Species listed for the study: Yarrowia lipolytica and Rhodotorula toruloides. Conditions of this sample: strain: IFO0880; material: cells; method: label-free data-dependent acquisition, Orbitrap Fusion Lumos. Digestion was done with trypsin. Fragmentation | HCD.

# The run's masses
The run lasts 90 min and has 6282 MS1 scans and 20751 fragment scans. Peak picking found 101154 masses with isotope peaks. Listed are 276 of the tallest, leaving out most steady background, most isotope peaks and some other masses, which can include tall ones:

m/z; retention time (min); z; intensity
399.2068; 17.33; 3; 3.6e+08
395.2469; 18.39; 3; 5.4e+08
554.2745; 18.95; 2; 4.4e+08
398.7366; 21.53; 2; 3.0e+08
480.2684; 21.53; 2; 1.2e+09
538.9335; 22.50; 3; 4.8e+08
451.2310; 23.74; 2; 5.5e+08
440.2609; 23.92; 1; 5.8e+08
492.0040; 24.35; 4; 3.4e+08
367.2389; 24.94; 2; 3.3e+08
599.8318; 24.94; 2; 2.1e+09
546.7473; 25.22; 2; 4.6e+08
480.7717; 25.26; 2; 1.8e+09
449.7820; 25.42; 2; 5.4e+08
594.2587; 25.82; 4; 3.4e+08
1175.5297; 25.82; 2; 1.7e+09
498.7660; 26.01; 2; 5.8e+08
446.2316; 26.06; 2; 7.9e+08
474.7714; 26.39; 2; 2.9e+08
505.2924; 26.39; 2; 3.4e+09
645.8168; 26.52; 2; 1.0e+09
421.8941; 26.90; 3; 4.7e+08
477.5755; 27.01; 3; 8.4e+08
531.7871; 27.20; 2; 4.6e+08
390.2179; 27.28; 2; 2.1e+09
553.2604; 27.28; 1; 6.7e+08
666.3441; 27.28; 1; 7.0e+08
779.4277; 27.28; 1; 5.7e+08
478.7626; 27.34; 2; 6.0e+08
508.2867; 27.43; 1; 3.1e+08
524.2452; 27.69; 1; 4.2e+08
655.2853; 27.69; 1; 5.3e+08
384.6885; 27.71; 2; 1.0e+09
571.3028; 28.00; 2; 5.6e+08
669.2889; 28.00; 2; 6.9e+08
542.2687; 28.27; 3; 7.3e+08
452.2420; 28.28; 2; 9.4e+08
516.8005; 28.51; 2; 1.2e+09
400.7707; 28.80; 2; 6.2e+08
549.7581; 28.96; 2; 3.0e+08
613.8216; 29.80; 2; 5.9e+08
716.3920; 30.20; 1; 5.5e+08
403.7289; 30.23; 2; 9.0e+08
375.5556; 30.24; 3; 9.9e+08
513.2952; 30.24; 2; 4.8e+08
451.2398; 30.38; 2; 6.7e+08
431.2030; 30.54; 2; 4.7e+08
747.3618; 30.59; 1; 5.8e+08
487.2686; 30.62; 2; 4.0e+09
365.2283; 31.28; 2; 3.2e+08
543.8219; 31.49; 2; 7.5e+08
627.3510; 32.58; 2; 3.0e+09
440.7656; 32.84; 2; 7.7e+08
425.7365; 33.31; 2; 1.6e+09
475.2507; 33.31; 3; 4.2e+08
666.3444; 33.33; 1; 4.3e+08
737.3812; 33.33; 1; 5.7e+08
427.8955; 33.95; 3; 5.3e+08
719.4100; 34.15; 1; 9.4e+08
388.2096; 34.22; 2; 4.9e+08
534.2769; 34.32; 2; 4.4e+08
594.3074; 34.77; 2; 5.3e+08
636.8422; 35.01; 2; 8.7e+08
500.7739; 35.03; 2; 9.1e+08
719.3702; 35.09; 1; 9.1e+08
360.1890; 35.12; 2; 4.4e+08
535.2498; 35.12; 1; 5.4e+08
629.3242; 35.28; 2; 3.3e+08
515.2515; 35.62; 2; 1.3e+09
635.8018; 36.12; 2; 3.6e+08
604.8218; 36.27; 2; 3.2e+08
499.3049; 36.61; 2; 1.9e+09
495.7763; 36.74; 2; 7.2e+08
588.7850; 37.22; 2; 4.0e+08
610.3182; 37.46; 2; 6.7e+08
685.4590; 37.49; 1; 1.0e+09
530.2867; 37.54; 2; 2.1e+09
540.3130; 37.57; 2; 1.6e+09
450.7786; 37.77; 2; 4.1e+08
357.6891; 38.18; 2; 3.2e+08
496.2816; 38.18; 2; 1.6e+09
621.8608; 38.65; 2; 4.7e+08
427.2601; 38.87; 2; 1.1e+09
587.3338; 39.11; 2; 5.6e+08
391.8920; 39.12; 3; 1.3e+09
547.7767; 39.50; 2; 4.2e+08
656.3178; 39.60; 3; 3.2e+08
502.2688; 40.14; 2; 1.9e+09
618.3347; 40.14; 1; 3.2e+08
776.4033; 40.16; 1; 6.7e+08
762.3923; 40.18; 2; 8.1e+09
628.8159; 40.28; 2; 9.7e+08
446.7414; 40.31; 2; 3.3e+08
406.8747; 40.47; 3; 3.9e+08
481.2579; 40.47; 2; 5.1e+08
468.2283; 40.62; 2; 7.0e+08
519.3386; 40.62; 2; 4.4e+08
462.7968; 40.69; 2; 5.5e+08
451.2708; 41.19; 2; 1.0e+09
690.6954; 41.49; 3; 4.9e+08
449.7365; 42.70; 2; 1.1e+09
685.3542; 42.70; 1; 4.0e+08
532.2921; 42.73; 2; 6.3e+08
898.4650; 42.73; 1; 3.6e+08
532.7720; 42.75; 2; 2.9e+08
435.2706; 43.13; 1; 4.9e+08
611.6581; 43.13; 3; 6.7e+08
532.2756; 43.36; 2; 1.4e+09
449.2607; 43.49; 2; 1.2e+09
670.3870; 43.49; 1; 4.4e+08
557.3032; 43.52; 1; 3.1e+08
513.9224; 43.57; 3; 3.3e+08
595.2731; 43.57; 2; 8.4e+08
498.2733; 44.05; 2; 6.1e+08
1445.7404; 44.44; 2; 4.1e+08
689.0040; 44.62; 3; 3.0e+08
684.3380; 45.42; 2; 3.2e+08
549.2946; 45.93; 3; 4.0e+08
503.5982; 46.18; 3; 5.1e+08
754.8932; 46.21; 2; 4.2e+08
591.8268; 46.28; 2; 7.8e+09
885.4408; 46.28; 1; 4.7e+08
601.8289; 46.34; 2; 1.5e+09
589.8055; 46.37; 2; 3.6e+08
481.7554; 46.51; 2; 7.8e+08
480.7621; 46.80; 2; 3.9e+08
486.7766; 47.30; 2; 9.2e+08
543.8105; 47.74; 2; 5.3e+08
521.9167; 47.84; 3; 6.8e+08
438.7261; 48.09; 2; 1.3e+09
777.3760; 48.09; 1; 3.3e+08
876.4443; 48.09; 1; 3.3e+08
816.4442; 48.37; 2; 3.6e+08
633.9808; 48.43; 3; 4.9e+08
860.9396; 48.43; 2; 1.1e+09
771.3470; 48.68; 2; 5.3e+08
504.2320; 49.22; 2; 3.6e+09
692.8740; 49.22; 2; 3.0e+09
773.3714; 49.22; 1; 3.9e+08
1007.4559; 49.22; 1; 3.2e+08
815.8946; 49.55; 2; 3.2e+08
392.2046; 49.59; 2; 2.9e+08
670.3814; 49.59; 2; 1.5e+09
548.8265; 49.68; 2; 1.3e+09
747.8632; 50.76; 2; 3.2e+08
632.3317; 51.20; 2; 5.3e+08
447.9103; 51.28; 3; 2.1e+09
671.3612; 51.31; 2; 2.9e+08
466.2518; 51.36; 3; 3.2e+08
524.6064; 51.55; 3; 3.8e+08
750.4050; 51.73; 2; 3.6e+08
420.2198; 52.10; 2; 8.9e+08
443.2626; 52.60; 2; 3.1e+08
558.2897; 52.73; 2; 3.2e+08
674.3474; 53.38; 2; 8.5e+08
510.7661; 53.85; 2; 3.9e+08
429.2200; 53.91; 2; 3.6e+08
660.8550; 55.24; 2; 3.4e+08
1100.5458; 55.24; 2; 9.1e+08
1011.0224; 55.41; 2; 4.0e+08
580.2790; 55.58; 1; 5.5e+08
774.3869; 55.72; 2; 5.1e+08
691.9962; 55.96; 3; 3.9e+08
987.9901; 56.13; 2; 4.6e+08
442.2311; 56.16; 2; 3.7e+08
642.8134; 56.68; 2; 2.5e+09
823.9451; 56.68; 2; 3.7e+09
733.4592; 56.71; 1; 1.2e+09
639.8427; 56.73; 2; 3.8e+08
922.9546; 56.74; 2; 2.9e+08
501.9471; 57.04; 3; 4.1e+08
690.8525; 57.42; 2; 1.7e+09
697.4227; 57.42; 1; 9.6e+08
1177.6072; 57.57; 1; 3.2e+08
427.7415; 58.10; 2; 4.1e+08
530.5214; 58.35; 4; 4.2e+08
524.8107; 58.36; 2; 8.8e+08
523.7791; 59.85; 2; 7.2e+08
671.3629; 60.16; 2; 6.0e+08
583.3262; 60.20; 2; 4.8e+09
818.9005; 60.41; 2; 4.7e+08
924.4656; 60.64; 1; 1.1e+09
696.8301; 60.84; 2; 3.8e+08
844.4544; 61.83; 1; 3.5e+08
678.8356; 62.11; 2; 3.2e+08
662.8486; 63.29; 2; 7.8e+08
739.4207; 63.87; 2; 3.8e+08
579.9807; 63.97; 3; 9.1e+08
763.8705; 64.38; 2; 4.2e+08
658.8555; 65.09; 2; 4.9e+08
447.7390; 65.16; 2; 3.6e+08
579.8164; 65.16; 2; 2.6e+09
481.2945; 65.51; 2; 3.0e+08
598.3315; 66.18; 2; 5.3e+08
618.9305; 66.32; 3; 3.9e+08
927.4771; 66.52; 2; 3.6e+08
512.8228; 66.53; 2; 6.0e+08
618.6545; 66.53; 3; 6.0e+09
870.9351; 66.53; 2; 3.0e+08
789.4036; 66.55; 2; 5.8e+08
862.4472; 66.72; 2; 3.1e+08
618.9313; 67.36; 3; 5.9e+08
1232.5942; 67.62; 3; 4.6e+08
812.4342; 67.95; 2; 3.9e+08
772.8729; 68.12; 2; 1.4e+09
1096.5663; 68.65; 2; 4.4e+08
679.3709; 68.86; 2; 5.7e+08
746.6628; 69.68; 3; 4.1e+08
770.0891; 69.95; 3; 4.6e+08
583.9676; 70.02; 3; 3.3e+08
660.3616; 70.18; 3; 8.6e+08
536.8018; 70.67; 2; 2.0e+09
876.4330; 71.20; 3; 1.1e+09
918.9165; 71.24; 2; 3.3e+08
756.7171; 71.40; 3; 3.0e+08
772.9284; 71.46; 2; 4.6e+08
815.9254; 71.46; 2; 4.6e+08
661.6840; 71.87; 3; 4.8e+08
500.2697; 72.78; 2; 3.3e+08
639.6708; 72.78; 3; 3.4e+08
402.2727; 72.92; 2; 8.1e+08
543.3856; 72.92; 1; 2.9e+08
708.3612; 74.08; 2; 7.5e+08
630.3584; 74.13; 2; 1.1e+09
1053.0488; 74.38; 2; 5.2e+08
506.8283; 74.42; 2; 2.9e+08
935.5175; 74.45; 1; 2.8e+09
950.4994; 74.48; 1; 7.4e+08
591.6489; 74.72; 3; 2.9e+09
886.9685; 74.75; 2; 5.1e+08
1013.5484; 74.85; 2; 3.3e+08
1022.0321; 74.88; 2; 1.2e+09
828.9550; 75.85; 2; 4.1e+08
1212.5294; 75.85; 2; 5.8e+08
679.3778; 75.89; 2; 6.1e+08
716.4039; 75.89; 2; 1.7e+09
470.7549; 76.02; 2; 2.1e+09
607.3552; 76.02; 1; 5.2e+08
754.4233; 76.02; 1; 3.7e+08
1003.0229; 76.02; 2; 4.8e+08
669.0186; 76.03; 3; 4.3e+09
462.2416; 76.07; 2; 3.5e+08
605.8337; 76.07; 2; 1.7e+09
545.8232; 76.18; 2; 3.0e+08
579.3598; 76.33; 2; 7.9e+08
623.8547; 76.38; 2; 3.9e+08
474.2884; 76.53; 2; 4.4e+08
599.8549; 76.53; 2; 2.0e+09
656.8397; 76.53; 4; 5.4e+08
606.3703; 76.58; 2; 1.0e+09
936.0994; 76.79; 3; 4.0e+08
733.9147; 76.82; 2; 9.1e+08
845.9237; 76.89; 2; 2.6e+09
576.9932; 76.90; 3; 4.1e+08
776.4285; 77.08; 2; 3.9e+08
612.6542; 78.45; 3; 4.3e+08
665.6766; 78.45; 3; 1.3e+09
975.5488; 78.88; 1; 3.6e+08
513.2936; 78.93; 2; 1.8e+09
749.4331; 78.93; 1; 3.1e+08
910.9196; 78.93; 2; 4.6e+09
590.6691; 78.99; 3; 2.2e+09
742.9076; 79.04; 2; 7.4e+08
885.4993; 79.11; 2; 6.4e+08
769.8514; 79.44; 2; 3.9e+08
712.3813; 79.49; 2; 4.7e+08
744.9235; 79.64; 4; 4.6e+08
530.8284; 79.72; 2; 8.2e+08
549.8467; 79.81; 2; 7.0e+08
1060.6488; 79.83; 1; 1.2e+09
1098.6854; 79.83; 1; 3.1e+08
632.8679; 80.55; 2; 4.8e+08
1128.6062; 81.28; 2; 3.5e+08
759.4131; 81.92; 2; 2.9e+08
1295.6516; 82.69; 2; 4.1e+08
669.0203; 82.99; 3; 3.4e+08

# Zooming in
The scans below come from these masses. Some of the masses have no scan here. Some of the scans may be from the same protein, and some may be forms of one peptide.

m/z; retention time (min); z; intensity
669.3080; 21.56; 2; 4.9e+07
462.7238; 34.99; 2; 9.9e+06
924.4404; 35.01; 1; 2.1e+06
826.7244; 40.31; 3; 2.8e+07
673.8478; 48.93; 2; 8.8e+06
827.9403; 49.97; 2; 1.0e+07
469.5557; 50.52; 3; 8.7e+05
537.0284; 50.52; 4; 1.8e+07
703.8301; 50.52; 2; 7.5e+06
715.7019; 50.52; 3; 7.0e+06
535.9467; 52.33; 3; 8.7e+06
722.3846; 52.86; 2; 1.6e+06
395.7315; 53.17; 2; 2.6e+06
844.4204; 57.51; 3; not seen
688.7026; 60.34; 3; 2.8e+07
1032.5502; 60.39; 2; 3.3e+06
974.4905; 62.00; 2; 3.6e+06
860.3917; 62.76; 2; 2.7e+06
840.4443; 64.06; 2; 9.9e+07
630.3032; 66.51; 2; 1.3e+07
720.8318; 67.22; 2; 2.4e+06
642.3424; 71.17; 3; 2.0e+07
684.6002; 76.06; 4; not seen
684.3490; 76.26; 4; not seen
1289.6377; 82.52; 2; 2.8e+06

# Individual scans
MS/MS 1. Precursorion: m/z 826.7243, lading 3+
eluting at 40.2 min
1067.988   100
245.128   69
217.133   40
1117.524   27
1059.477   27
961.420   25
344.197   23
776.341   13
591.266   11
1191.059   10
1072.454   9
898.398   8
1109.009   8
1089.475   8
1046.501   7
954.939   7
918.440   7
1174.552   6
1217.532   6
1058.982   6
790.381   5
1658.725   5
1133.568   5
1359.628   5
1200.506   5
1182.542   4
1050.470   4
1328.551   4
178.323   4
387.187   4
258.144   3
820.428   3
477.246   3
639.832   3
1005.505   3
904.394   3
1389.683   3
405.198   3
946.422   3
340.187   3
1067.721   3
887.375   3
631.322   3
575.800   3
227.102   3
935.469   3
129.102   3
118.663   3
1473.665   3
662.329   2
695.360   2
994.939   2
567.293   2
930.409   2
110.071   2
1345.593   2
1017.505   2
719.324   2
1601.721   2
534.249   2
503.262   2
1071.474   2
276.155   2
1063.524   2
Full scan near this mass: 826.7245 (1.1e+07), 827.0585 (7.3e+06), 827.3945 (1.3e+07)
Proposed sequence: PFVPELHGGAQQQQGQGQGEEEK (prob. 99%)
What each peak is:
m/z 110.071: imm. H
m/z 129.102: y1-H2O
m/z 217.133: a2
m/z 227.102: int(PE)
m/z 245.128: b2
m/z 258.144: y2-H2O
m/z 276.155: y2
m/z 340.187: int(PEL)
m/z 344.197: b3
m/z 387.187: y3-H2O
m/z 405.198: y3
m/z 477.246: int(PELH)
m/z 503.262: b10^2
m/z 534.249: y4
m/z 567.293: b11^2
m/z 591.266: y5
m/z 631.322: b12^2
m/z 695.360: b13^2
m/z 719.324: y6
m/z 776.341: y7
m/z 820.428: b7
m/z 887.375: y8-NH3
m/z 898.398: y17^2
m/z 904.394: y8
m/z 935.469: b18-H2O^2
m/z 946.422: y18-NH3^2
m/z 954.939: y18^2
m/z 961.420: y9
m/z 1005.505: b10
m/z 1058.982: y20-H2O^2
m/z 1059.477: y20-NH3^2
m/z 1067.988: y20^2
m/z 1071.474: y10-H2O
m/z 1072.454: y10-NH3
m/z 1089.475: y10
m/z 1109.009: y21-NH3^2
m/z 1117.524: y21^2
m/z 1133.568: b11
m/z 1182.542: y22-NH3^2
m/z 1191.059: y22^2
m/z 1200.506: y11-NH3
m/z 1217.532: y11
m/z 1328.551: y12-NH3
m/z 1345.593: y12
m/z 1389.683: b13
m/z 1473.665: y13
m/z 1601.721: y15
m/z 1658.725: y16

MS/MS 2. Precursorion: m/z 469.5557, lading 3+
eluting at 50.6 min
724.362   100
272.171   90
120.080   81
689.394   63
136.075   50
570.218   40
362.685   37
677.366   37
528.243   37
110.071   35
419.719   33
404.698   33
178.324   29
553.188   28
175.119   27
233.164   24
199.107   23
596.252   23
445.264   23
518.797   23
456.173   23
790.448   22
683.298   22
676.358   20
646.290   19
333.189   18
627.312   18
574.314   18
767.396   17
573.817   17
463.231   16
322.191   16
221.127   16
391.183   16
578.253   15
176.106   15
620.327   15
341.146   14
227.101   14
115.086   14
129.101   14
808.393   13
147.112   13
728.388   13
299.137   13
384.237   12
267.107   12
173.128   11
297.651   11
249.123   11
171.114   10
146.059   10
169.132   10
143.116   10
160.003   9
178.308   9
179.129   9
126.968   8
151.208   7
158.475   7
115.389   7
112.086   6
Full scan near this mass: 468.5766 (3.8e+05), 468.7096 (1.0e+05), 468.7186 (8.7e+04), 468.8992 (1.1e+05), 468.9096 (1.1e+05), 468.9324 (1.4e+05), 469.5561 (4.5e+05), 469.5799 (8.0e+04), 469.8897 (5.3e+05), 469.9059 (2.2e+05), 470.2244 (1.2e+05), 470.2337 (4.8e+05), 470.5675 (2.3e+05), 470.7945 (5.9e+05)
Proposed sequence: PENDNLPVHEDK (prob. 99%)
What each peak is:
m/z 110.071: imm. H
m/z 129.101: y1-H2O
m/z 147.112: y1
m/z 199.107: a2
m/z 227.101: b2
m/z 341.146: b3
m/z 362.685: y6^2
m/z 391.183: y3
m/z 456.173: b4
m/z 463.231: int(PVHE)
m/z 528.243: y4
m/z 553.188: b5-NH3
m/z 570.218: b5
m/z 578.253: int(PVHED)
m/z 627.312: y5
m/z 646.290: y11-H2O^2
m/z 683.298: b6
m/z 724.362: y6

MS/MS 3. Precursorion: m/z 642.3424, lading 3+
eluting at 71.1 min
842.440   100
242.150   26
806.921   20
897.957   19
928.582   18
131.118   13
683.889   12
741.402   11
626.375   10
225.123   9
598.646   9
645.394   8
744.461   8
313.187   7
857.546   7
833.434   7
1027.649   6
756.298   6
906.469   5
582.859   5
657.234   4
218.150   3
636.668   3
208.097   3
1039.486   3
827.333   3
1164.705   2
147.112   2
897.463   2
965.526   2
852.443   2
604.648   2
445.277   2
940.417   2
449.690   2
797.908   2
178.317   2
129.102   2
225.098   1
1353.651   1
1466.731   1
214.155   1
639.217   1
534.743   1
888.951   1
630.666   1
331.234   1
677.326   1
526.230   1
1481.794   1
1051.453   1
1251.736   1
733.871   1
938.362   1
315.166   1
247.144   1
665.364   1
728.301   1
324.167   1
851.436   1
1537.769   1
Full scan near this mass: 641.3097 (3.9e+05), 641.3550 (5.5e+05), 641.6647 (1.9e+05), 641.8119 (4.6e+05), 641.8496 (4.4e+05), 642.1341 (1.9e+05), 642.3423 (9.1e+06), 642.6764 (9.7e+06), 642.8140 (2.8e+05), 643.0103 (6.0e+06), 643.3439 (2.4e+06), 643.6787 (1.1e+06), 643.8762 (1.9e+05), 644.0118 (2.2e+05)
Proposed sequence: LQAMDN(deam)SHVALVSLNLAK (prob. 99%)
What each peak is:
m/z 129.102: y1-H2O
m/z 147.112: y1
m/z 214.155: a2
m/z 218.150: y2
m/z 225.098: int(SH)
m/z 225.123: b2-NH3
m/z 242.150: b2
m/z 313.187: b3
m/z 315.166: int(SLN)
m/z 324.167: int(SHV)
m/z 331.234: y3
m/z 445.277: y4
m/z 449.690: b8^2
m/z 526.230: b10-NH3^2
m/z 534.743: b10^2
m/z 582.859: y11^2
m/z 604.648: y17^3
m/z 626.375: y12^2
m/z 636.668: precursor-NH3^3
m/z 645.394: y6
m/z 683.889: y13^2
m/z 741.402: y14^2
m/z 744.461: y7
m/z 806.921: y15^2
m/z 833.434: y16-H2O^2
m/z 842.440: y16^2
m/z 857.546: y8
m/z 897.463: y17-H2O^2
m/z 897.957: y17-NH3^2
m/z 906.469: y17^2
m/z 928.582: y9
m/z 1027.649: y10
m/z 1051.453: b10-NH3
m/z 1164.705: y11
m/z 1251.736: y12
m/z 1481.794: y14

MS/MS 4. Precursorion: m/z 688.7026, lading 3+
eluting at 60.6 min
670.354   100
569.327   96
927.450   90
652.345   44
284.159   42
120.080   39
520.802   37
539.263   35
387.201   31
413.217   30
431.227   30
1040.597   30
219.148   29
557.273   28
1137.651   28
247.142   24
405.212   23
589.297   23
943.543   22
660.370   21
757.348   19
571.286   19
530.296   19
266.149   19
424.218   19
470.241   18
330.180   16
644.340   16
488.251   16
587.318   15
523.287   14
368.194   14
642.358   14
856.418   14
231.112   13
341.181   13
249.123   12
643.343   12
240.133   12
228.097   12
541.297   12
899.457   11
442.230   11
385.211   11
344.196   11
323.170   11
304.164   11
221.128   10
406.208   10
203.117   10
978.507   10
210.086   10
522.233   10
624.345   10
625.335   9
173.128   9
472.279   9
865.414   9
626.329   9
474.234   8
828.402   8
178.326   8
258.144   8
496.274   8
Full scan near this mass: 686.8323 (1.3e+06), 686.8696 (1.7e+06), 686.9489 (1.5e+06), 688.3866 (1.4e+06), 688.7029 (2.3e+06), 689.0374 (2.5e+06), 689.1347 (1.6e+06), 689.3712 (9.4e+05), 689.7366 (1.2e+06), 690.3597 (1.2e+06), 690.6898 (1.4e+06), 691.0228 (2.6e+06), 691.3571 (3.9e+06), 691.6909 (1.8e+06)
Proposed sequence: LDRENEVAPPPTVSLELGK (prob. 90%)
What each peak is:
m/z 249.123: b4-NH3^2
m/z 266.149: int(APP)
m/z 368.194: b3-NH3
m/z 385.211: int(PTVS)
m/z 472.279: y9^2
m/z 520.802: y10^2
m/z 569.327: y11^2
m/z 757.348: b6
m/z 856.418: b7
m/z 899.457: a8
m/z 927.450: b8
m/z 943.543: y9
m/z 1040.597: y10
m/z 1137.651: y11

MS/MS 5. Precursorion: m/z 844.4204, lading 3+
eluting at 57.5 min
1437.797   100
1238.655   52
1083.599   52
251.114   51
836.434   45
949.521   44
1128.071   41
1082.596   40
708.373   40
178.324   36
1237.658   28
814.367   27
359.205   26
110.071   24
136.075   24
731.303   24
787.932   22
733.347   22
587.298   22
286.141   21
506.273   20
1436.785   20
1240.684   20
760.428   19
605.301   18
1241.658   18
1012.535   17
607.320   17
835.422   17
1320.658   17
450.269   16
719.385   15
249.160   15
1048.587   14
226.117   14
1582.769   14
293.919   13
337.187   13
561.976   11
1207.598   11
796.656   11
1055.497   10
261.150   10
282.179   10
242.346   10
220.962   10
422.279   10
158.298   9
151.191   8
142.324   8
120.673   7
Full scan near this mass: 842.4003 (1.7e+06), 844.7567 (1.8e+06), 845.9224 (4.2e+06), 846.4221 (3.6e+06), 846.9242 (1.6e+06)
Proposed sequence: YINASRPGEASSSYVLQTTFPSR (prob. 90%)
What each peak is:
m/z 136.075: imm. Y
m/z 249.160: a2
m/z 359.205: y3
m/z 506.273: y4
m/z 607.320: y5
m/z 708.373: y6
m/z 733.347: b14-H2O^2
m/z 836.434: y7
m/z 949.521: y8
m/z 1048.587: y9
m/z 1128.071: y21^2
m/z 1582.769: b15

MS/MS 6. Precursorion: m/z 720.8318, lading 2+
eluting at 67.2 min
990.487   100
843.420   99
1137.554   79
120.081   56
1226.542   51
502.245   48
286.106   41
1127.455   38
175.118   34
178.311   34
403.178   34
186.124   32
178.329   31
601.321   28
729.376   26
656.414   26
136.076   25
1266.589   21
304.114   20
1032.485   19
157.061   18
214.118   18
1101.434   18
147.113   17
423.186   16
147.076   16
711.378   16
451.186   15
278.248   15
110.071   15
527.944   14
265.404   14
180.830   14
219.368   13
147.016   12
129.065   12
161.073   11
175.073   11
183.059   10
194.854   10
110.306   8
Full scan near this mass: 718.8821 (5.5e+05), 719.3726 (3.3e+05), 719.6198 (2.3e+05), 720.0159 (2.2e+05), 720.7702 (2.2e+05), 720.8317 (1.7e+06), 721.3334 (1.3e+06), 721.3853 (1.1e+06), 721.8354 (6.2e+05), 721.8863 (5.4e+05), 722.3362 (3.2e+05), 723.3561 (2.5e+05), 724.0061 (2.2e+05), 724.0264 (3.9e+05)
Proposed sequence: SSEFFNQVVC(nem)R (prob. 99%)
What each peak is:
m/z 120.081: imm. F
m/z 147.076: a2
m/z 157.061: b2-H2O
m/z 175.073: b2
m/z 175.118: y1
m/z 286.106: b3-H2O
m/z 304.114: b3
m/z 403.178: y2
m/z 451.186: b4
m/z 502.245: y3
m/z 601.321: y4
m/z 729.376: y5
m/z 843.420: y6
m/z 990.487: y7
m/z 1137.554: y8
m/z 1266.589: y9

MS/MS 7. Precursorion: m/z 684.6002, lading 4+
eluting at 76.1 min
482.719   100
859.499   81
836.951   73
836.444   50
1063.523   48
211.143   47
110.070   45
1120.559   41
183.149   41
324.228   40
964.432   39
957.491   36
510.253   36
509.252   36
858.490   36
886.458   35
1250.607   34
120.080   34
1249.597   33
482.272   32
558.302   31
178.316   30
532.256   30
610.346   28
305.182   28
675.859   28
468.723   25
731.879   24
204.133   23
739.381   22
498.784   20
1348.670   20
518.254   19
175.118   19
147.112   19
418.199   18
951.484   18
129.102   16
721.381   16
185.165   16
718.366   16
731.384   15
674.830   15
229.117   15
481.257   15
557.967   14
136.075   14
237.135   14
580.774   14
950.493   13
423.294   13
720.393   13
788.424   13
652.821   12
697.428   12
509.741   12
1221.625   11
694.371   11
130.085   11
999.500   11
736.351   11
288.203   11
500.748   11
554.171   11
Proposed sequence: VHLHM(ox)SNEVPLLVEYAFEQGHIR picked at isotope +1 (prob. 75%); or VHLH(ox)MSNEVPLLVEYAFEQGHIR picked at isotope +1 (prob. 20%)
Positional isomers that this scan does not fully resolve.
What each peak is, taking the likeliest candidate:
m/z 110.070: imm. H
m/z 120.080: imm. F
m/z 136.075: imm. Y
m/z 175.118: y1
m/z 183.149: int(PL-CO)
m/z 211.143: int(PL)
m/z 229.117: int(EV)
m/z 237.135: b2
m/z 288.203: y2
m/z 324.228: int(PLL)
m/z 418.199: b7^2
m/z 423.294: int(VPLL)
m/z 482.719: b8^2
m/z 532.256: b9^2
m/z 557.967: y14^3
m/z 558.302: y14^3 13C
m/z 580.774: b10^2
m/z 610.346: y5
m/z 674.830: y11^2
m/z 721.381: y6-H2O
m/z 731.384: y12^2
m/z 731.879: y12^2 13C
m/z 739.381: y6
m/z 836.444: y14^2
m/z 836.951: y14^2 13C
m/z 886.458: y7
m/z 950.493: y16^2
m/z 957.491: y8
m/z 964.432: b8
m/z 999.500: b9-CH4SO
m/z 1120.559: y9
m/z 1249.597: y10
m/z 1250.607: y10 13C
m/z 1348.670: y11

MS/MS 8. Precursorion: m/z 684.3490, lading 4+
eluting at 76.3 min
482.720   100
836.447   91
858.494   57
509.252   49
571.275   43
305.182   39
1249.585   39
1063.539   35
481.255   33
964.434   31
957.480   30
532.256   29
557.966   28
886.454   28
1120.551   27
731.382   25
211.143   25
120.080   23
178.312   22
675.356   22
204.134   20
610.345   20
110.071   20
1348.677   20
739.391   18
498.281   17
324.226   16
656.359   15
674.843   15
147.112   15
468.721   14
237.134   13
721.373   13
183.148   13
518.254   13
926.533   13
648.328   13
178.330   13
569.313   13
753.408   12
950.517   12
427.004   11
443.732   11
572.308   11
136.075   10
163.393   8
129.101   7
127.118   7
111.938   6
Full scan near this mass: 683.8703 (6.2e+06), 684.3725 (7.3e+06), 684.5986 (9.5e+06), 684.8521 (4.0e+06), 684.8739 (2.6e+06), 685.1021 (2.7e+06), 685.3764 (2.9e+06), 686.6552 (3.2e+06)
Proposed sequence: VHLHM(ox)SNEVPLLVEYAFEQGHIR (prob. 99%)
What each peak is:
m/z 110.071: imm. H
m/z 120.080: imm. F
m/z 136.075: imm. Y
m/z 183.148: int(PL-CO)
m/z 211.143: int(PL)
m/z 237.134: b2
m/z 443.732: y7^2
m/z 482.720: b8^2
m/z 532.256: b9^2
m/z 557.966: y14^3
m/z 610.345: y5
m/z 674.843: y11^2
m/z 721.373: y6-H2O
m/z 731.382: y12^2
m/z 739.391: y6
m/z 836.447: y14^2
m/z 886.454: y7
m/z 950.517: y16^2
m/z 957.480: y8
m/z 964.434: b8
m/z 1120.551: y9
m/z 1249.585: y10
m/z 1348.677: y11

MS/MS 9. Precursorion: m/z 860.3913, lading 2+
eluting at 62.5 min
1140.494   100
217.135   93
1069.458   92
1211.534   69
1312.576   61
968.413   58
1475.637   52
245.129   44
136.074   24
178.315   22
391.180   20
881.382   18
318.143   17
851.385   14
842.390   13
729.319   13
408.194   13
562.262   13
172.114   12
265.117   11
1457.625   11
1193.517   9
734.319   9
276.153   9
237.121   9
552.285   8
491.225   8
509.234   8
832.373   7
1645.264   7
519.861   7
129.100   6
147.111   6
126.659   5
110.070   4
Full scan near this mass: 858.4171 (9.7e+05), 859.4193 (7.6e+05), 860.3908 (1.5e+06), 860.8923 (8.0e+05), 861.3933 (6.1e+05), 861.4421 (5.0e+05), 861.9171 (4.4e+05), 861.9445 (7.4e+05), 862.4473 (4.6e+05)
Proposed sequence: MIYTAATSFDDIDEK (prob. 99%)
What each peak is:
m/z 129.100: y1-H2O
m/z 136.074: imm. Y
m/z 147.111: y1
m/z 217.135: a2
m/z 237.121: int(YT-CO)
m/z 245.129: b2
m/z 265.117: int(YT)
m/z 276.153: y2
m/z 391.180: y3
m/z 408.194: b3
m/z 491.225: b4-H2O
m/z 509.234: b4
m/z 562.262: b5-H2O
m/z 729.319: y13-H2O^2
m/z 734.319: y6
m/z 851.385: precursor-H2O^2
m/z 881.382: y7
m/z 968.413: y8
m/z 1069.458: y9
m/z 1140.494: y10
m/z 1193.517: y11-H2O
m/z 1211.534: y11
m/z 1312.576: y12
m/z 1457.625: y13-H2O
m/z 1475.637: y13

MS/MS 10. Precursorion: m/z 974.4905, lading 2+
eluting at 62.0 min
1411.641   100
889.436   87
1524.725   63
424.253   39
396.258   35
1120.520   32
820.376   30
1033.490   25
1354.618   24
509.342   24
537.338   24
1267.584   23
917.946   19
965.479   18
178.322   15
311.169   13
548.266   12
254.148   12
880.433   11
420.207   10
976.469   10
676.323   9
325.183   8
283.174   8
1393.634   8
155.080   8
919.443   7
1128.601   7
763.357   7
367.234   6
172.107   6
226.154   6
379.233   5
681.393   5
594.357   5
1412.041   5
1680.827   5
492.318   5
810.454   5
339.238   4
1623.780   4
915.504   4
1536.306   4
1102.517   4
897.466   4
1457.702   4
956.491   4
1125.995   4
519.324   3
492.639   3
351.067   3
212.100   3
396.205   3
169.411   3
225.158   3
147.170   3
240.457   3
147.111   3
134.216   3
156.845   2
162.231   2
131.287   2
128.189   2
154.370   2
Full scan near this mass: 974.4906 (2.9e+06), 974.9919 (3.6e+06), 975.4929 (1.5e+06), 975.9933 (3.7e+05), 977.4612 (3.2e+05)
Proposed sequence: LGPGVIGSFSGGVGSGAGAGSEK (prob. 99%)
What each peak is:
m/z 147.111: y1
m/z 155.080: int(GP)
m/z 254.148: int(PGV)
m/z 311.169: int(GPGV)
m/z 325.183: b4
m/z 367.234: int(PGVI)
m/z 396.258: a5
m/z 420.207: y4
m/z 424.253: b5
m/z 509.342: a6
m/z 519.324: b6-H2O
m/z 537.338: b6
m/z 548.266: y6
m/z 594.357: b7
m/z 676.323: y8
m/z 681.393: b8
m/z 763.357: y9
m/z 810.454: b9-H2O
m/z 820.376: y10
m/z 880.433: y21-H2O^2
m/z 889.436: y21^2
m/z 917.946: y22^2
m/z 919.443: y11
m/z 965.479: precursor-H2O^2
m/z 976.469: y12
m/z 1033.490: y13
m/z 1102.517: y14-H2O
m/z 1120.520: y14
m/z 1128.601: b13
m/z 1267.584: y15
m/z 1354.618: y16
m/z 1393.634: y17-H2O
m/z 1411.641: y17
m/z 1524.725: y18
m/z 1623.780: y19
m/z 1680.827: y20

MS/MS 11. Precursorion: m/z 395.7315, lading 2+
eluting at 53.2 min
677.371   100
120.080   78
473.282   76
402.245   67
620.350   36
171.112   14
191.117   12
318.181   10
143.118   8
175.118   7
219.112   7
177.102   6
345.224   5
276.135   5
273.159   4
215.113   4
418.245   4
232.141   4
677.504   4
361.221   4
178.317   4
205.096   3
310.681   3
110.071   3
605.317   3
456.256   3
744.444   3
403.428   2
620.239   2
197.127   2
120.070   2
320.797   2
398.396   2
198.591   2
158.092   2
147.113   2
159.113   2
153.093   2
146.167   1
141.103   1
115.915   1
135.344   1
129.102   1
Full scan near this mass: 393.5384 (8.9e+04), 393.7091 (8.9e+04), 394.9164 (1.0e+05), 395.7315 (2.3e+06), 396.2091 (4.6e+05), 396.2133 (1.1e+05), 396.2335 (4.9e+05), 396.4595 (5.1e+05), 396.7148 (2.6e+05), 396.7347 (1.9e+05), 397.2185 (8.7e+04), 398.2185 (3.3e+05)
Proposed sequence: LGFAGLGR (prob. 99%)
What each peak is:
m/z 120.080: imm. F
m/z 143.118: a2
m/z 158.092: y1-NH3
m/z 171.112: b2
m/z 175.118: y1
m/z 177.102: int(GF-CO)
m/z 191.117: int(FA-CO)
m/z 205.096: int(GF)
m/z 215.113: y2-NH3
m/z 219.112: int(FA)
m/z 232.141: y2
m/z 276.135: int(GFA)
m/z 310.681: y6^2
m/z 318.181: b3
m/z 345.224: y3
m/z 402.245: y4
m/z 456.256: y5-NH3
m/z 473.282: y5
m/z 620.350: y6
m/z 677.371: y7

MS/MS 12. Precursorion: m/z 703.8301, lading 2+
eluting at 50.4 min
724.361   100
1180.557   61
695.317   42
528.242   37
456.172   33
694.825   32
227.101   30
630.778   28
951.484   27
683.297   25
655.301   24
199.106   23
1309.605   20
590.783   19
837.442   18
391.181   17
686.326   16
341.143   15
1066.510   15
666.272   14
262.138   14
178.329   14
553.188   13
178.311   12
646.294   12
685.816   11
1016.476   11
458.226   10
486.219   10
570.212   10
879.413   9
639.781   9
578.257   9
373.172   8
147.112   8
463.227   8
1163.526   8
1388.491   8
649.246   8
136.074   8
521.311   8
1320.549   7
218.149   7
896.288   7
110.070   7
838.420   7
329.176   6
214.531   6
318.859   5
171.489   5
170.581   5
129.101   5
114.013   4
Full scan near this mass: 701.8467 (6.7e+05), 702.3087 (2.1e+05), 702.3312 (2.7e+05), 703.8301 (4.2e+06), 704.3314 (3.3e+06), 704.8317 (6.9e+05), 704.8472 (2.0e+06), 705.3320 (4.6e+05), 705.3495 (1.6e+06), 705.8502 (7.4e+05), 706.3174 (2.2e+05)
Same neutral mass as scan 2, at another charge and at about the same time. Shared peaks include that scan's b3, b4, b5, b6, y1, y3, y4 and y6.
Proposed sequence: PENDNLPVHEDK (prob. 99%)
What each peak is:
m/z 110.070: imm. H
m/z 129.101: y1-H2O
m/z 147.112: y1
m/z 199.106: a2
m/z 227.101: b2
m/z 262.138: y2
m/z 341.143: b3
m/z 373.172: y3-H2O
m/z 391.181: y3
m/z 456.172: b4
m/z 463.227: int(PVHE)
m/z 528.242: y4
m/z 553.188: b5-NH3
m/z 570.212: b5
m/z 578.257: int(PVHED)
m/z 590.783: y10^2
m/z 630.778: b11^2
m/z 646.294: y11-H2O^2
m/z 655.301: y11^2
m/z 666.272: b6-NH3
m/z 683.297: b6
m/z 694.825: precursor-H2O^2
m/z 695.317: precursor-NH3^2
m/z 724.361: y6
m/z 837.442: y7
m/z 879.413: b8
m/z 951.484: y8
m/z 1016.476: b9
m/z 1066.510: y9
m/z 1163.526: y10-NH3
m/z 1180.557: y10
m/z 1309.605: y11

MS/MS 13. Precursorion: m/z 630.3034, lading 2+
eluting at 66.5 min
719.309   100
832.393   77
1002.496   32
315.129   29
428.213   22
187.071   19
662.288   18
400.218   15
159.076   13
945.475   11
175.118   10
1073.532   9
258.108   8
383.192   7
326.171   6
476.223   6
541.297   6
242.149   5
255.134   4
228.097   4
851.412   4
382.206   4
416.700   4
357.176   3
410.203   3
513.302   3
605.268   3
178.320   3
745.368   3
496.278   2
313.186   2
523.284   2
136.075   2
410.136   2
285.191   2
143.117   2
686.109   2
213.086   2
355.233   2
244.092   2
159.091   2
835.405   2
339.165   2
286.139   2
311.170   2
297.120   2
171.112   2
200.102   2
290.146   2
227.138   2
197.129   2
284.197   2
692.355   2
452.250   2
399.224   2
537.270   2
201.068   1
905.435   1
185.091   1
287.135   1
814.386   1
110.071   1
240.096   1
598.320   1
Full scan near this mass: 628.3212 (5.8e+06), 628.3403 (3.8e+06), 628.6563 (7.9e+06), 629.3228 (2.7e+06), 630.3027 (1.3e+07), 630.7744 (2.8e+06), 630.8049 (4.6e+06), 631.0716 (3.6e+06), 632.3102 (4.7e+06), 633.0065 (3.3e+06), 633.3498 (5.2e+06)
Proposed sequence: DAAGLLGGEWDR (prob. 99%)
What each peak is:
m/z 143.117: int(GL-CO)
m/z 159.076: a2
m/z 159.091: imm. W
m/z 171.112: int(GL)
m/z 175.118: y1
m/z 187.071: b2
m/z 200.102: int(AAG)
m/z 240.096: b3-H2O
m/z 242.149: int(AGL)
m/z 244.092: int(GGE)
m/z 258.108: b3
m/z 284.197: int(GLL)
m/z 287.135: a4
m/z 290.146: y2
m/z 297.120: b4-H2O
m/z 313.186: int(AAGL)
m/z 315.129: b4
m/z 355.233: int(AGLL)
m/z 357.176: int(LGGE)
m/z 400.218: a5
m/z 410.203: b5-H2O
m/z 416.700: y7^2
m/z 428.213: b5
m/z 476.223: y3
m/z 513.302: a6
m/z 523.284: b6-H2O
m/z 537.270: y10^2
m/z 541.297: b6
m/z 598.320: b7
m/z 605.268: y4
m/z 662.288: y5
m/z 719.309: y6
m/z 814.386: y7-H2O
m/z 832.393: y7
m/z 945.475: y8
m/z 1002.496: y9
m/z 1073.532: y10

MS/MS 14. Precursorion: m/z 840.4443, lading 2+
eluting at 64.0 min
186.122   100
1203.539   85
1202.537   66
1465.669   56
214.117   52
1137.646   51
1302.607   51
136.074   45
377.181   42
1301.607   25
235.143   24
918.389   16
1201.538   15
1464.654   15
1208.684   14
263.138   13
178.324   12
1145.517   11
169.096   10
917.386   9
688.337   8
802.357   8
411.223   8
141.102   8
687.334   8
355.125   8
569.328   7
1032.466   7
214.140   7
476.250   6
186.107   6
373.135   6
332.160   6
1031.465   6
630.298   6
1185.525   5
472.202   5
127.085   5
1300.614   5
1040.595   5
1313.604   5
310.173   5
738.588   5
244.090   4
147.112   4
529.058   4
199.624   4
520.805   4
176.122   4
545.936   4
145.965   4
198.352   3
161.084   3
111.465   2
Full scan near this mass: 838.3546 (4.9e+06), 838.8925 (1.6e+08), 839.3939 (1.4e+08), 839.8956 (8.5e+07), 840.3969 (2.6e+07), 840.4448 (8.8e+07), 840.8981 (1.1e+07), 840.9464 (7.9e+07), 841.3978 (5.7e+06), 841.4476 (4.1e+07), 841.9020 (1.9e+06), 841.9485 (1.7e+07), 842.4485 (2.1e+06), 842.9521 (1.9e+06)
Relative to scan 4, this peptide measures about 384.21 Da lighter. The peaks in common include that scan's y10, y10^2, y11 and y11^2. Moved by the same mass: scan 4's b6 to 373.135 (b3 here), b7 to 472.202 (b4 here).
Proposed sequence: ENEVAPPPTVSLELGK (prob. 70%)
What each peak is:
m/z 147.112: y1
m/z 186.122: y2-H2O
m/z 244.090: b2
m/z 355.125: b3-H2O
m/z 373.135: b3
m/z 472.202: b4
m/z 520.805: y10^2
m/z 569.328: y11^2
m/z 1040.595: y10
m/z 1137.646: y11
m/z 1208.684: y12
Another precursor seems to contribute: NVYVGNIDDFETYK, 2+, precursor 838.89. Ions: b2 214.117, y2 310.173, b3 377.181, y3 411.223, b4 476.250, y5 687.334, y6 802.357, y7 917.386, y10 1201.538

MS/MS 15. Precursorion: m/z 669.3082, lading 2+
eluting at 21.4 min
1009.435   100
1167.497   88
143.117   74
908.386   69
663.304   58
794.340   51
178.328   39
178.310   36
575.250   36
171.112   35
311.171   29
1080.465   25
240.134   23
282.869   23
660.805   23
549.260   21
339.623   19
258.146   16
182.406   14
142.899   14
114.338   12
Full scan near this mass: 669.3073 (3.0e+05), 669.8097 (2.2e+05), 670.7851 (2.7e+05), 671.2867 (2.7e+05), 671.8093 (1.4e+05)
Proposed sequence: AVSATNMNAESSR (prob. 99%)
What each peak is:
m/z 143.117: a2
m/z 171.112: b2
m/z 240.134: b3-H2O
m/z 258.146: b3
m/z 311.171: b4-H2O
m/z 549.260: y5
m/z 575.250: y11-H2O^2
m/z 663.304: y6
m/z 794.340: y7
m/z 908.386: y8
m/z 1009.435: y9
m/z 1080.465: y10
m/z 1167.497: y11

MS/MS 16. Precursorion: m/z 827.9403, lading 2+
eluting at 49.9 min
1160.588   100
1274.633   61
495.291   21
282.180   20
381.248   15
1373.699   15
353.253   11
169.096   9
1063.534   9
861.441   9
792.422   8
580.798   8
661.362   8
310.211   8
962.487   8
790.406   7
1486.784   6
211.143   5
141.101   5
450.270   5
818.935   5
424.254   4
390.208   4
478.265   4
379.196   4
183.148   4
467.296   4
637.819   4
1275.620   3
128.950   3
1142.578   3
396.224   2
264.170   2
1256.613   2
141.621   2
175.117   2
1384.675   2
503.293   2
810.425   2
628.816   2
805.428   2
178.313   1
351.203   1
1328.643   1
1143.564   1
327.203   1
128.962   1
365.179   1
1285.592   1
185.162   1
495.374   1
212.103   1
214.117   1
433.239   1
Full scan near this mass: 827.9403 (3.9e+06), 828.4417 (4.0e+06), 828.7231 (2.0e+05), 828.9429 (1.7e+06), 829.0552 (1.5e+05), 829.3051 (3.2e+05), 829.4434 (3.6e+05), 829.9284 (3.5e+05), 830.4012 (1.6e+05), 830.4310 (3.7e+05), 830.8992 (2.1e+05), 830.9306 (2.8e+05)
Proposed sequence: APLVNPTTAEGTISQR (prob. 99%)
What each peak is:
m/z 141.101: a2
m/z 169.096: b2
m/z 175.117: y1
m/z 183.148: int(PL-CO)
m/z 211.143: int(PL)
m/z 212.103: int(NP)
m/z 214.117: int(VN)
m/z 264.170: b3-H2O
m/z 282.180: b3
m/z 310.211: int(PLV)
m/z 327.203: int(LVN)
m/z 353.253: a4
m/z 381.248: b4
m/z 390.208: y3
m/z 424.254: int(PLVN)
m/z 467.296: a5
m/z 478.265: b5-NH3
m/z 495.291: b5
m/z 503.293: y4
m/z 580.798: y11^2
m/z 628.816: y12-H2O^2
m/z 637.819: y12^2
m/z 661.362: y6
m/z 790.406: y7
m/z 792.422: y15^2
m/z 818.935: precursor-H2O^2
m/z 861.441: y8
m/z 962.487: y9
m/z 1063.534: y10
m/z 1142.578: y11-H2O
m/z 1143.564: y11-NH3
m/z 1160.588: y11
m/z 1256.613: y12-H2O
m/z 1274.633: y12
m/z 1373.699: y13
m/z 1486.784: y14

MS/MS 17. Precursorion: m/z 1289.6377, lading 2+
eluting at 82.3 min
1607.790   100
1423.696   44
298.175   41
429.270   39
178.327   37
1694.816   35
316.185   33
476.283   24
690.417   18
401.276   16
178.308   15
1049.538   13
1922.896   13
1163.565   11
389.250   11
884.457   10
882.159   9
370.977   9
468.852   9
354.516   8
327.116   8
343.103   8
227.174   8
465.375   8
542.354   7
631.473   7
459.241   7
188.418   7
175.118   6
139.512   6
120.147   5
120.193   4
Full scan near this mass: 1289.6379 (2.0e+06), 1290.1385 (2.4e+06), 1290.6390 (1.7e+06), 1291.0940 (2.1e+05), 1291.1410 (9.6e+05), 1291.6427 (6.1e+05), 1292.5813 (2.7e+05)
Proposed sequence: TTLIINC(nem)SPSPYNETETLSTLR (prob. 99%)
What each peak is:
m/z 175.118: y1
m/z 227.174: int(LI)
m/z 298.175: b3-H2O
m/z 316.185: b3
m/z 389.250: y3
m/z 401.276: a4
m/z 429.270: b4
m/z 476.283: y4
m/z 542.354: b5
m/z 690.417: y6
m/z 884.457: b7
m/z 1049.538: y9
m/z 1423.696: y12
m/z 1607.790: y14
m/z 1694.816: y15
m/z 1922.896: y16

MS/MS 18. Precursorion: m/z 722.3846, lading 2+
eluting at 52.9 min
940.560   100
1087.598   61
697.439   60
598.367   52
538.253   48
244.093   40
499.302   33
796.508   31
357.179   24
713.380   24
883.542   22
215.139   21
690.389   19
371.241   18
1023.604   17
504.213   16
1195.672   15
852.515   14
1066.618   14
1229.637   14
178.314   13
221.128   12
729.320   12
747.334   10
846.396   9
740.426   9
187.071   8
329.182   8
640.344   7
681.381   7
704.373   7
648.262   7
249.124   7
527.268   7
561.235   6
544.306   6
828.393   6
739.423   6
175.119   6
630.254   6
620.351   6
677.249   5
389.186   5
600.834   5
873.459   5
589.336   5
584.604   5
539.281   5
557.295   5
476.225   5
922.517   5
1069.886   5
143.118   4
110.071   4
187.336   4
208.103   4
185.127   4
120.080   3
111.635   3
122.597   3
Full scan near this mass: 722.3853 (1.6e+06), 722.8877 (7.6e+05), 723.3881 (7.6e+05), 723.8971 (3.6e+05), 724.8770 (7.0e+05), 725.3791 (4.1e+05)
Proposed sequence: DAGLM(ox)GSVVVQRPV (prob. 99%)
What each peak is:
m/z 187.071: b2
m/z 215.139: y2
m/z 244.093: b3
m/z 329.182: a4
m/z 357.179: b4
m/z 371.241: y3
m/z 389.186: int(AGLM(ox))
m/z 499.302: y4
m/z 504.213: b5
m/z 544.306: y10^2
m/z 561.235: b6
m/z 598.367: y5
m/z 600.834: y11^2
m/z 620.351: y12-H2O^2
m/z 630.254: b7-H2O
m/z 648.262: b7
m/z 690.389: precursor-CH4SO^2
m/z 697.439: y6
m/z 713.380: precursor-H2O^2
m/z 729.320: b8-H2O
m/z 747.334: b8
m/z 796.508: y7
m/z 828.393: b9-H2O
m/z 846.396: b9
m/z 883.542: y8
m/z 940.560: y9
m/z 1087.598: y10
m/z 1229.637: b12

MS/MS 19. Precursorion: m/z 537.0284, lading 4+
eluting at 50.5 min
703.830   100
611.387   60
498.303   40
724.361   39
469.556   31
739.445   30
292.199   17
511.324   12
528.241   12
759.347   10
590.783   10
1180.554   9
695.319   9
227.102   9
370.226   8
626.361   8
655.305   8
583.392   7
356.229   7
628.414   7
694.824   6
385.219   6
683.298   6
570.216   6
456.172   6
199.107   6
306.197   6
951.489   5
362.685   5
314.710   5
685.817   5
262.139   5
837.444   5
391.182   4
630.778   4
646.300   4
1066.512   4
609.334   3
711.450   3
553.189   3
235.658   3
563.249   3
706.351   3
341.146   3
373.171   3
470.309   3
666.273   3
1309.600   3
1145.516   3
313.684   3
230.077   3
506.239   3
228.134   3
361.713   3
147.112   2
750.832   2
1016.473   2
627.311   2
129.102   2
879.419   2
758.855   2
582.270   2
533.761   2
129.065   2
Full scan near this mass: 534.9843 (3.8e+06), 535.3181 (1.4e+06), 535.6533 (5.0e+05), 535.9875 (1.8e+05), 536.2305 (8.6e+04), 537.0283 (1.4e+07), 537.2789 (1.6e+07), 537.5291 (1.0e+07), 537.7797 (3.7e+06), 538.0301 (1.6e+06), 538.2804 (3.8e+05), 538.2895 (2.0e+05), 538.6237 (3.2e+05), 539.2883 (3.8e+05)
Relative to scan 12, the neutral mass is about 738.44 Da heavier. The two peak together, so the shorter may have broken off the longer in the ion source. Recurring here: that scan's y6, y7, y8, y9, y10, y10^2, y11 and y11^2.
Proposed sequence: IRDLLQPENDNLPVHEDK (prob. 99%)
What each peak is:
m/z 129.102: y1-H2O
m/z 147.112: y1
m/z 199.107: int(PE-CO)
m/z 227.102: int(PE)
m/z 228.134: int(NL)
m/z 230.077: int(ND)
m/z 262.139: y2
m/z 306.197: b5^2
m/z 341.146: int(PEN)
m/z 361.713: b6-NH3^2
m/z 362.685: y6^2
m/z 370.226: b6^2
m/z 373.171: y3-H2O
m/z 385.219: b3
m/z 391.182: y3
m/z 456.172: int(PEND)
m/z 469.556: y12^3
m/z 470.309: a4
m/z 498.303: b4
m/z 528.241: y4
m/z 533.761: y9^2
m/z 570.216: int(PENDN)
m/z 582.270: y10-NH3^2
m/z 583.392: a5
m/z 590.783: y10^2
m/z 611.387: b5
m/z 627.311: y5
m/z 646.300: y11-H2O^2
m/z 655.305: y11^2
m/z 683.298: int(PENDNL)
m/z 694.824: y12-H2O^2
m/z 695.319: y12-NH3^2
m/z 703.830: y12^2
m/z 706.351: y6-H2O
m/z 711.450: a6
m/z 724.361: y6
m/z 739.445: b6
m/z 758.855: y13-H2O^2
m/z 759.347: y13-NH3^2
m/z 837.444: y7
m/z 951.489: y8
m/z 1066.512: y9
m/z 1180.554: y10
m/z 1309.600: y11

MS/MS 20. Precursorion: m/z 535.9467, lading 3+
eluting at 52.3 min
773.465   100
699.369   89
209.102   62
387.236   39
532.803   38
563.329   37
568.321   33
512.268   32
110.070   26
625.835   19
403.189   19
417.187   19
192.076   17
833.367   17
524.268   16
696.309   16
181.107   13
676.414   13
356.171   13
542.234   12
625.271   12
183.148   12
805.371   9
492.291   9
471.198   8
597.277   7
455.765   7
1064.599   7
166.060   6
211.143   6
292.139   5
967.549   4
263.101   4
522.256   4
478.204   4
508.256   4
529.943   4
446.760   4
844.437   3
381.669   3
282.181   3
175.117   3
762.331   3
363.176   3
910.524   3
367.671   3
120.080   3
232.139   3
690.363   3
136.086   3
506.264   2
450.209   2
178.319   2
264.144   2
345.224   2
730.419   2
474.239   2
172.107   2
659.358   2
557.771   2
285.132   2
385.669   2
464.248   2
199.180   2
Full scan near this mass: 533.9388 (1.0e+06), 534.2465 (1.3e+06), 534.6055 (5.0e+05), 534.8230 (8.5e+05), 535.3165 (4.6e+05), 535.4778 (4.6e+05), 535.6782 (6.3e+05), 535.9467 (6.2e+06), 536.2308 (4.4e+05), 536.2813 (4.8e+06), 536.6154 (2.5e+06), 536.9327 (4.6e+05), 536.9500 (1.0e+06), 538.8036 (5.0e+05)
Proposed sequence: AHFDAPGHPIAFIGR (prob. 99%)
What each peak is:
m/z 110.070: imm. H
m/z 120.080: imm. F
m/z 175.117: y1
m/z 181.107: a2
m/z 183.148: int(PI-CO)
m/z 209.102: b2
m/z 211.143: int(PI)
m/z 232.139: y2
m/z 263.101: int(FD)
m/z 282.181: int(PIA)
m/z 285.132: int(HF)
m/z 292.139: int(PGH)
m/z 345.224: y3
m/z 356.171: b3
m/z 363.176: int(APGH)
m/z 387.236: y7^2
m/z 417.187: b8^2
m/z 455.765: y8^2
m/z 471.198: b4
m/z 492.291: y4
m/z 512.268: y14^3
m/z 522.256: b10^2
m/z 529.943: precursor-H2O^3
m/z 532.803: y10^2
m/z 542.234: b5
m/z 557.771: b11^2
m/z 563.329: y5
m/z 568.321: y11^2
m/z 625.835: y12^2
m/z 676.414: y6
m/z 690.363: y13-H2O^2
m/z 696.309: b7
m/z 699.369: y13^2
m/z 773.465: y7
m/z 805.371: a8
m/z 833.367: b8
m/z 910.524: y8
m/z 967.549: y9
m/z 1064.599: y10

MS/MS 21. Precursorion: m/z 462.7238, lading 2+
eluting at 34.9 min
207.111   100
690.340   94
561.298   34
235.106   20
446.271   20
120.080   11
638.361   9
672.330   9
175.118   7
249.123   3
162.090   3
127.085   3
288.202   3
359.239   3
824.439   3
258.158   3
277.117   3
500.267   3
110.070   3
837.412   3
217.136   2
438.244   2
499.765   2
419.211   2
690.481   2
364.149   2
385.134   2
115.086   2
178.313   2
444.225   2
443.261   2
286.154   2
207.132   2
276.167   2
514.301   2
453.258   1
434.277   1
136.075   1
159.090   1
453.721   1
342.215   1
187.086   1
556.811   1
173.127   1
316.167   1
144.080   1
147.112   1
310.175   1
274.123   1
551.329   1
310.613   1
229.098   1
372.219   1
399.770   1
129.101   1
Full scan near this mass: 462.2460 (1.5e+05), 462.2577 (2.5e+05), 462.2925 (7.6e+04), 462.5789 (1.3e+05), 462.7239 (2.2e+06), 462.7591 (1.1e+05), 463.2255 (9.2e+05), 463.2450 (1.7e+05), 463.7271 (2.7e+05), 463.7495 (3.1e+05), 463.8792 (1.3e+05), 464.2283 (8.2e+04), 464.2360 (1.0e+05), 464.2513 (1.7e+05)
Proposed sequence: SFEDSALR (prob. 99%)
What each peak is:
m/z 120.080: imm. F
m/z 175.118: y1
m/z 207.111: a2
m/z 235.106: b2
m/z 249.123: int(FE-CO)
m/z 277.117: int(FE)
m/z 288.202: y2
m/z 342.215: y3-NH3
m/z 359.239: y3
m/z 364.149: b3
m/z 419.211: y7^2
m/z 446.271: y4
m/z 453.721: precursor-H2O^2
m/z 561.298: y5
m/z 672.330: y6-H2O
m/z 690.340: y6
m/z 837.412: y7

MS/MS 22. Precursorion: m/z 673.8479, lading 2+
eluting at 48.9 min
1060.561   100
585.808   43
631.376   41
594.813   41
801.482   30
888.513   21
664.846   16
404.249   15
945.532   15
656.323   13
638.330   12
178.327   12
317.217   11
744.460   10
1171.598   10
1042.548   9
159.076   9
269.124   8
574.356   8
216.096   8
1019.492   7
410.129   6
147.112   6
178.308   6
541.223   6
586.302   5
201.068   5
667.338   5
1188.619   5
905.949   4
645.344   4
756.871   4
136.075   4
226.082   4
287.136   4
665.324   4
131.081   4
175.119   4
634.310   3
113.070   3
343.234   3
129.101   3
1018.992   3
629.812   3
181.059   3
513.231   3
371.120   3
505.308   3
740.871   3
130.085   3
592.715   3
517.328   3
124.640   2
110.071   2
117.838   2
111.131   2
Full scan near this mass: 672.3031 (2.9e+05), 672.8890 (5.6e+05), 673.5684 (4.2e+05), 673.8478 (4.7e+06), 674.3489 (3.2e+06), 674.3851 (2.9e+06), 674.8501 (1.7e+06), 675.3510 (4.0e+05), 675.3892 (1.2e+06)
Proposed sequence: ASQN(deam)GSGLGGISGLK (prob. 99%)
What each peak is:
m/z 129.101: y1-H2O
m/z 130.085: y1-NH3
m/z 131.081: a2
m/z 147.112: y1
m/z 159.076: b2
m/z 216.096: int(SQ)
m/z 269.124: b3-H2O
m/z 287.136: b3
m/z 317.217: y3
m/z 404.249: y4
m/z 517.328: y5
m/z 574.356: y6
m/z 585.808: y13-H2O^2
m/z 586.302: y13-NH3^2
m/z 594.813: y13^2
m/z 629.812: y14-NH3^2
m/z 631.376: y7
m/z 638.330: y14^2
m/z 664.846: precursor-H2O^2
m/z 744.460: y8
m/z 801.482: y9
m/z 888.513: y10
m/z 945.532: y11
m/z 1042.548: y12-H2O
m/z 1060.561: y12
m/z 1171.598: y13-NH3
m/z 1188.619: y13

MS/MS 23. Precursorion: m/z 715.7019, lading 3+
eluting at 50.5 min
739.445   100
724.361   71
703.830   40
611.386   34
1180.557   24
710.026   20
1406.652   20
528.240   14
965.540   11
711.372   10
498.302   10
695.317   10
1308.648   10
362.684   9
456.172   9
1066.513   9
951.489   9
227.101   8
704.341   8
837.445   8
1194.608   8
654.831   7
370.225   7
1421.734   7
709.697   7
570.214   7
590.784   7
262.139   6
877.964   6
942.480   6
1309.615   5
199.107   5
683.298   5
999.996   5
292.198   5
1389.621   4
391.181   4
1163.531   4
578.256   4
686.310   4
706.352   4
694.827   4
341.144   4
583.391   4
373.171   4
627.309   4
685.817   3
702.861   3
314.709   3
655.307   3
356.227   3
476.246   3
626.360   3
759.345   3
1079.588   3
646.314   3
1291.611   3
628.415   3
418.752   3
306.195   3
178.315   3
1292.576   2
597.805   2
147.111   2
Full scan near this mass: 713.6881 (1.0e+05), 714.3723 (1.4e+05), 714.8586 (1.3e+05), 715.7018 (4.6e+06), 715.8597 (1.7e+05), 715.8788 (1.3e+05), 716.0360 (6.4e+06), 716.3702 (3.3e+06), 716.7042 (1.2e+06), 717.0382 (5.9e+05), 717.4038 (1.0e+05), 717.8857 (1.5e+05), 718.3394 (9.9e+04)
Same neutral mass as scan 19, in a different charge state and at about the same time. Shared peaks include that scan's y6^2, y7, y8, y9, y10, y10^2, y11^2 and y12^2.
Proposed sequence: IRDLLQPENDNLPVHEDK (prob. 99%)
What each peak is:
m/z 147.111: y1
m/z 199.107: int(PE-CO)
m/z 227.101: int(PE)
m/z 262.139: y2
m/z 306.195: b5^2
m/z 341.144: int(PEN)
m/z 362.684: y6^2
m/z 370.225: b6^2
m/z 373.171: y3-H2O
m/z 391.181: y3
m/z 418.752: b7^2
m/z 456.172: int(PEND)
m/z 476.246: y8^2
m/z 498.302: b4
m/z 528.240: y4
m/z 570.214: int(PENDN)
m/z 578.256: int(PVHED)
m/z 583.391: a5
m/z 590.784: y10^2
m/z 597.805: b10^2
m/z 611.386: b5
m/z 627.309: y5
m/z 646.314: b11-NH3^2
m/z 654.831: b11^2
m/z 655.307: y11^2
m/z 683.298: int(PENDNL)
m/z 694.827: y12-H2O^2
m/z 695.317: y12-NH3^2
m/z 702.861: b12-NH3^2
m/z 703.830: y12^2
m/z 706.352: y6-H2O
m/z 709.697: precursor-H2O^3
m/z 710.026: precursor-NH3^3
m/z 711.372: b12^2
m/z 724.361: y6
m/z 739.445: b6
m/z 759.345: y13-NH3^2
m/z 837.445: y7
m/z 877.964: b15^2
m/z 942.480: b16^2
m/z 951.489: y8
m/z 965.540: b8
m/z 999.996: b17^2
m/z 1066.513: y9
m/z 1079.588: b9
m/z 1163.531: y10-NH3
m/z 1180.557: y10
m/z 1194.608: b10
m/z 1292.576: y11-NH3
m/z 1308.648: b11
m/z 1389.621: y12-NH3
m/z 1406.652: y12
m/z 1421.734: b12

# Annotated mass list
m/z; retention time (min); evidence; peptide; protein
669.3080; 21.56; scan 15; AVSATNMNAESSR; Kinesin-like protein (A0A0K3C9B0)
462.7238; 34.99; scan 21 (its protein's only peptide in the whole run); SFEDSALR; RHTO0S21e00870g1_1 (A0A061BFW5) (rests on one peptide)
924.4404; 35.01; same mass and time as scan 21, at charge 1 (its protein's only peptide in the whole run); SFEDSALR; RHTO0S21e00870g1_1 (A0A061BFW5) (rests on one peptide)
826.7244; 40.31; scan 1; PFVPELHGGAQQQQGQGQGEEEK; Uncharacterized protein (A0A0K3CJQ9)
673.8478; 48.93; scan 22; ASQN(deam)GSGLGGISGLK; AP complex subunit sigma (A0A0K3CKH3)
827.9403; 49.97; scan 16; APLVNPTTAEGTISQR; MIT domain-containing protein (A0A0K3CCV5)
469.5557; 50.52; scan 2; PENDNLPVHEDK; Kinesin-like protein (A0A0K3C9B0)
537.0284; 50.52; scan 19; IRDLLQPENDNLPVHEDK; Kinesin-like protein (A0A0K3C9B0)
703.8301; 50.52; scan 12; PENDNLPVHEDK; Kinesin-like protein (A0A0K3C9B0)
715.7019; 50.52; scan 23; IRDLLQPENDNLPVHEDK; Kinesin-like protein (A0A0K3C9B0)
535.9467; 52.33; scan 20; AHFDAPGHPIAFIGR; Uncharacterized protein (A0A0K3CJQ9)
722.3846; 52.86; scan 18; DAGLM(ox)GSVVVQRPV; UBX domain-containing protein 1 (A0A2S9ZYH1)
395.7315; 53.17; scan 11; LGFAGLGR; AP complex subunit sigma (A0A0K3CKH3)
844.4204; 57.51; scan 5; YINASRPGEASSSYVLQTTFPSR; UBX domain-containing protein 1 (A0A2S9ZYH1)
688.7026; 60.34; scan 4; LDRENEVAPPPTVSLELGK; RHTO0S26e02058g1_1 (A0A061BHI0)
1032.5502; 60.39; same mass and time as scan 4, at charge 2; LDRENEVAPPPTVSLELGK; RHTO0S26e02058g1_1 (A0A061BHI0)
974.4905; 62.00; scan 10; LGPGVIGSFSGGVGSGAGAGSEK; MIT domain-containing protein (A0A0K3CCV5)
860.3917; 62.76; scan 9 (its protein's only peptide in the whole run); MIYTAATSFDDIDEK; Cdk-related kinase 1 (A0A511K942) (rests on one peptide)
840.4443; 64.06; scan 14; ENEVAPPPTVSLELGK (uncertain); RHTO0S26e02058g1_1 (A0A061BHI0), if the peptide is right
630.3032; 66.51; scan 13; DAAGLLGGEWDR; AP complex subunit sigma (A0A0K3CKH3)
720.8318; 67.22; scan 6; SSEFFNQVVC(nem)R; MIT domain-containing protein (A0A0K3CCV5)
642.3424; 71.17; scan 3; LQAMDN(deam)SHVALVSLNLAK; DNA sliding clamp PCNA (A0A2T0A2Z8)
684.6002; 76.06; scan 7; VHLHM(ox)SNEVPLLVEYAFEQGHIR picked at isotope +1 (site uncertain); DNA sliding clamp PCNA (A0A2T0A2Z8)
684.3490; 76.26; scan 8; VHLHM(ox)SNEVPLLVEYAFEQGHIR; DNA sliding clamp PCNA (A0A2T0A2Z8)
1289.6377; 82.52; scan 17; TTLIINC(nem)SPSPYNETETLSTLR; Kinesin-like protein (A0A0K3C9B0)

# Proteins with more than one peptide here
- Scans 1 and 20: 2 peptides of Uncharacterized protein (FGENESH: predicted gene_6.189, A0A0K3CJQ9). These scans cover residues 252-274 and 452-466 of its 643 residues.
- Scans 2, 12, 15, 17, 19 and 23: 4 peptides of Kinesin-like protein (FGENESH: predicted gene_3.616, A0A0K3C9B0). These scans cover residues 152-169, 201-213 and 307-328 of its 951 residues.
- Scans 3, 7 and 8: 2 peptides of DNA sliding clamp PCNA (AAT19DRAFT_16318, A0A2T0A2Z8). These scans cover residues 37-54 and 358-380 of its 390 residues.
- Scans 5 and 18: 2 peptides of UBX domain-containing protein 1 (AAT19DRAFT_10963, A0A2S9ZYH1). These scans cover residues 435-457 and 468-481 of its 481 residues.
- Scans 6, 10 and 16: 3 peptides of MIT domain-containing protein (FGENESH: predicted gene_4.7, A0A0K3CCV5). These scans cover residues 719-734, 1089-1111 and 1205-1215 of its 1239 residues.
- Scans 11, 13 and 22: 3 peptides of AP complex subunit sigma (FGENESH: predicted gene_9.142, A0A0K3CKH3). These scans cover residues 175-209 of its 212 residues.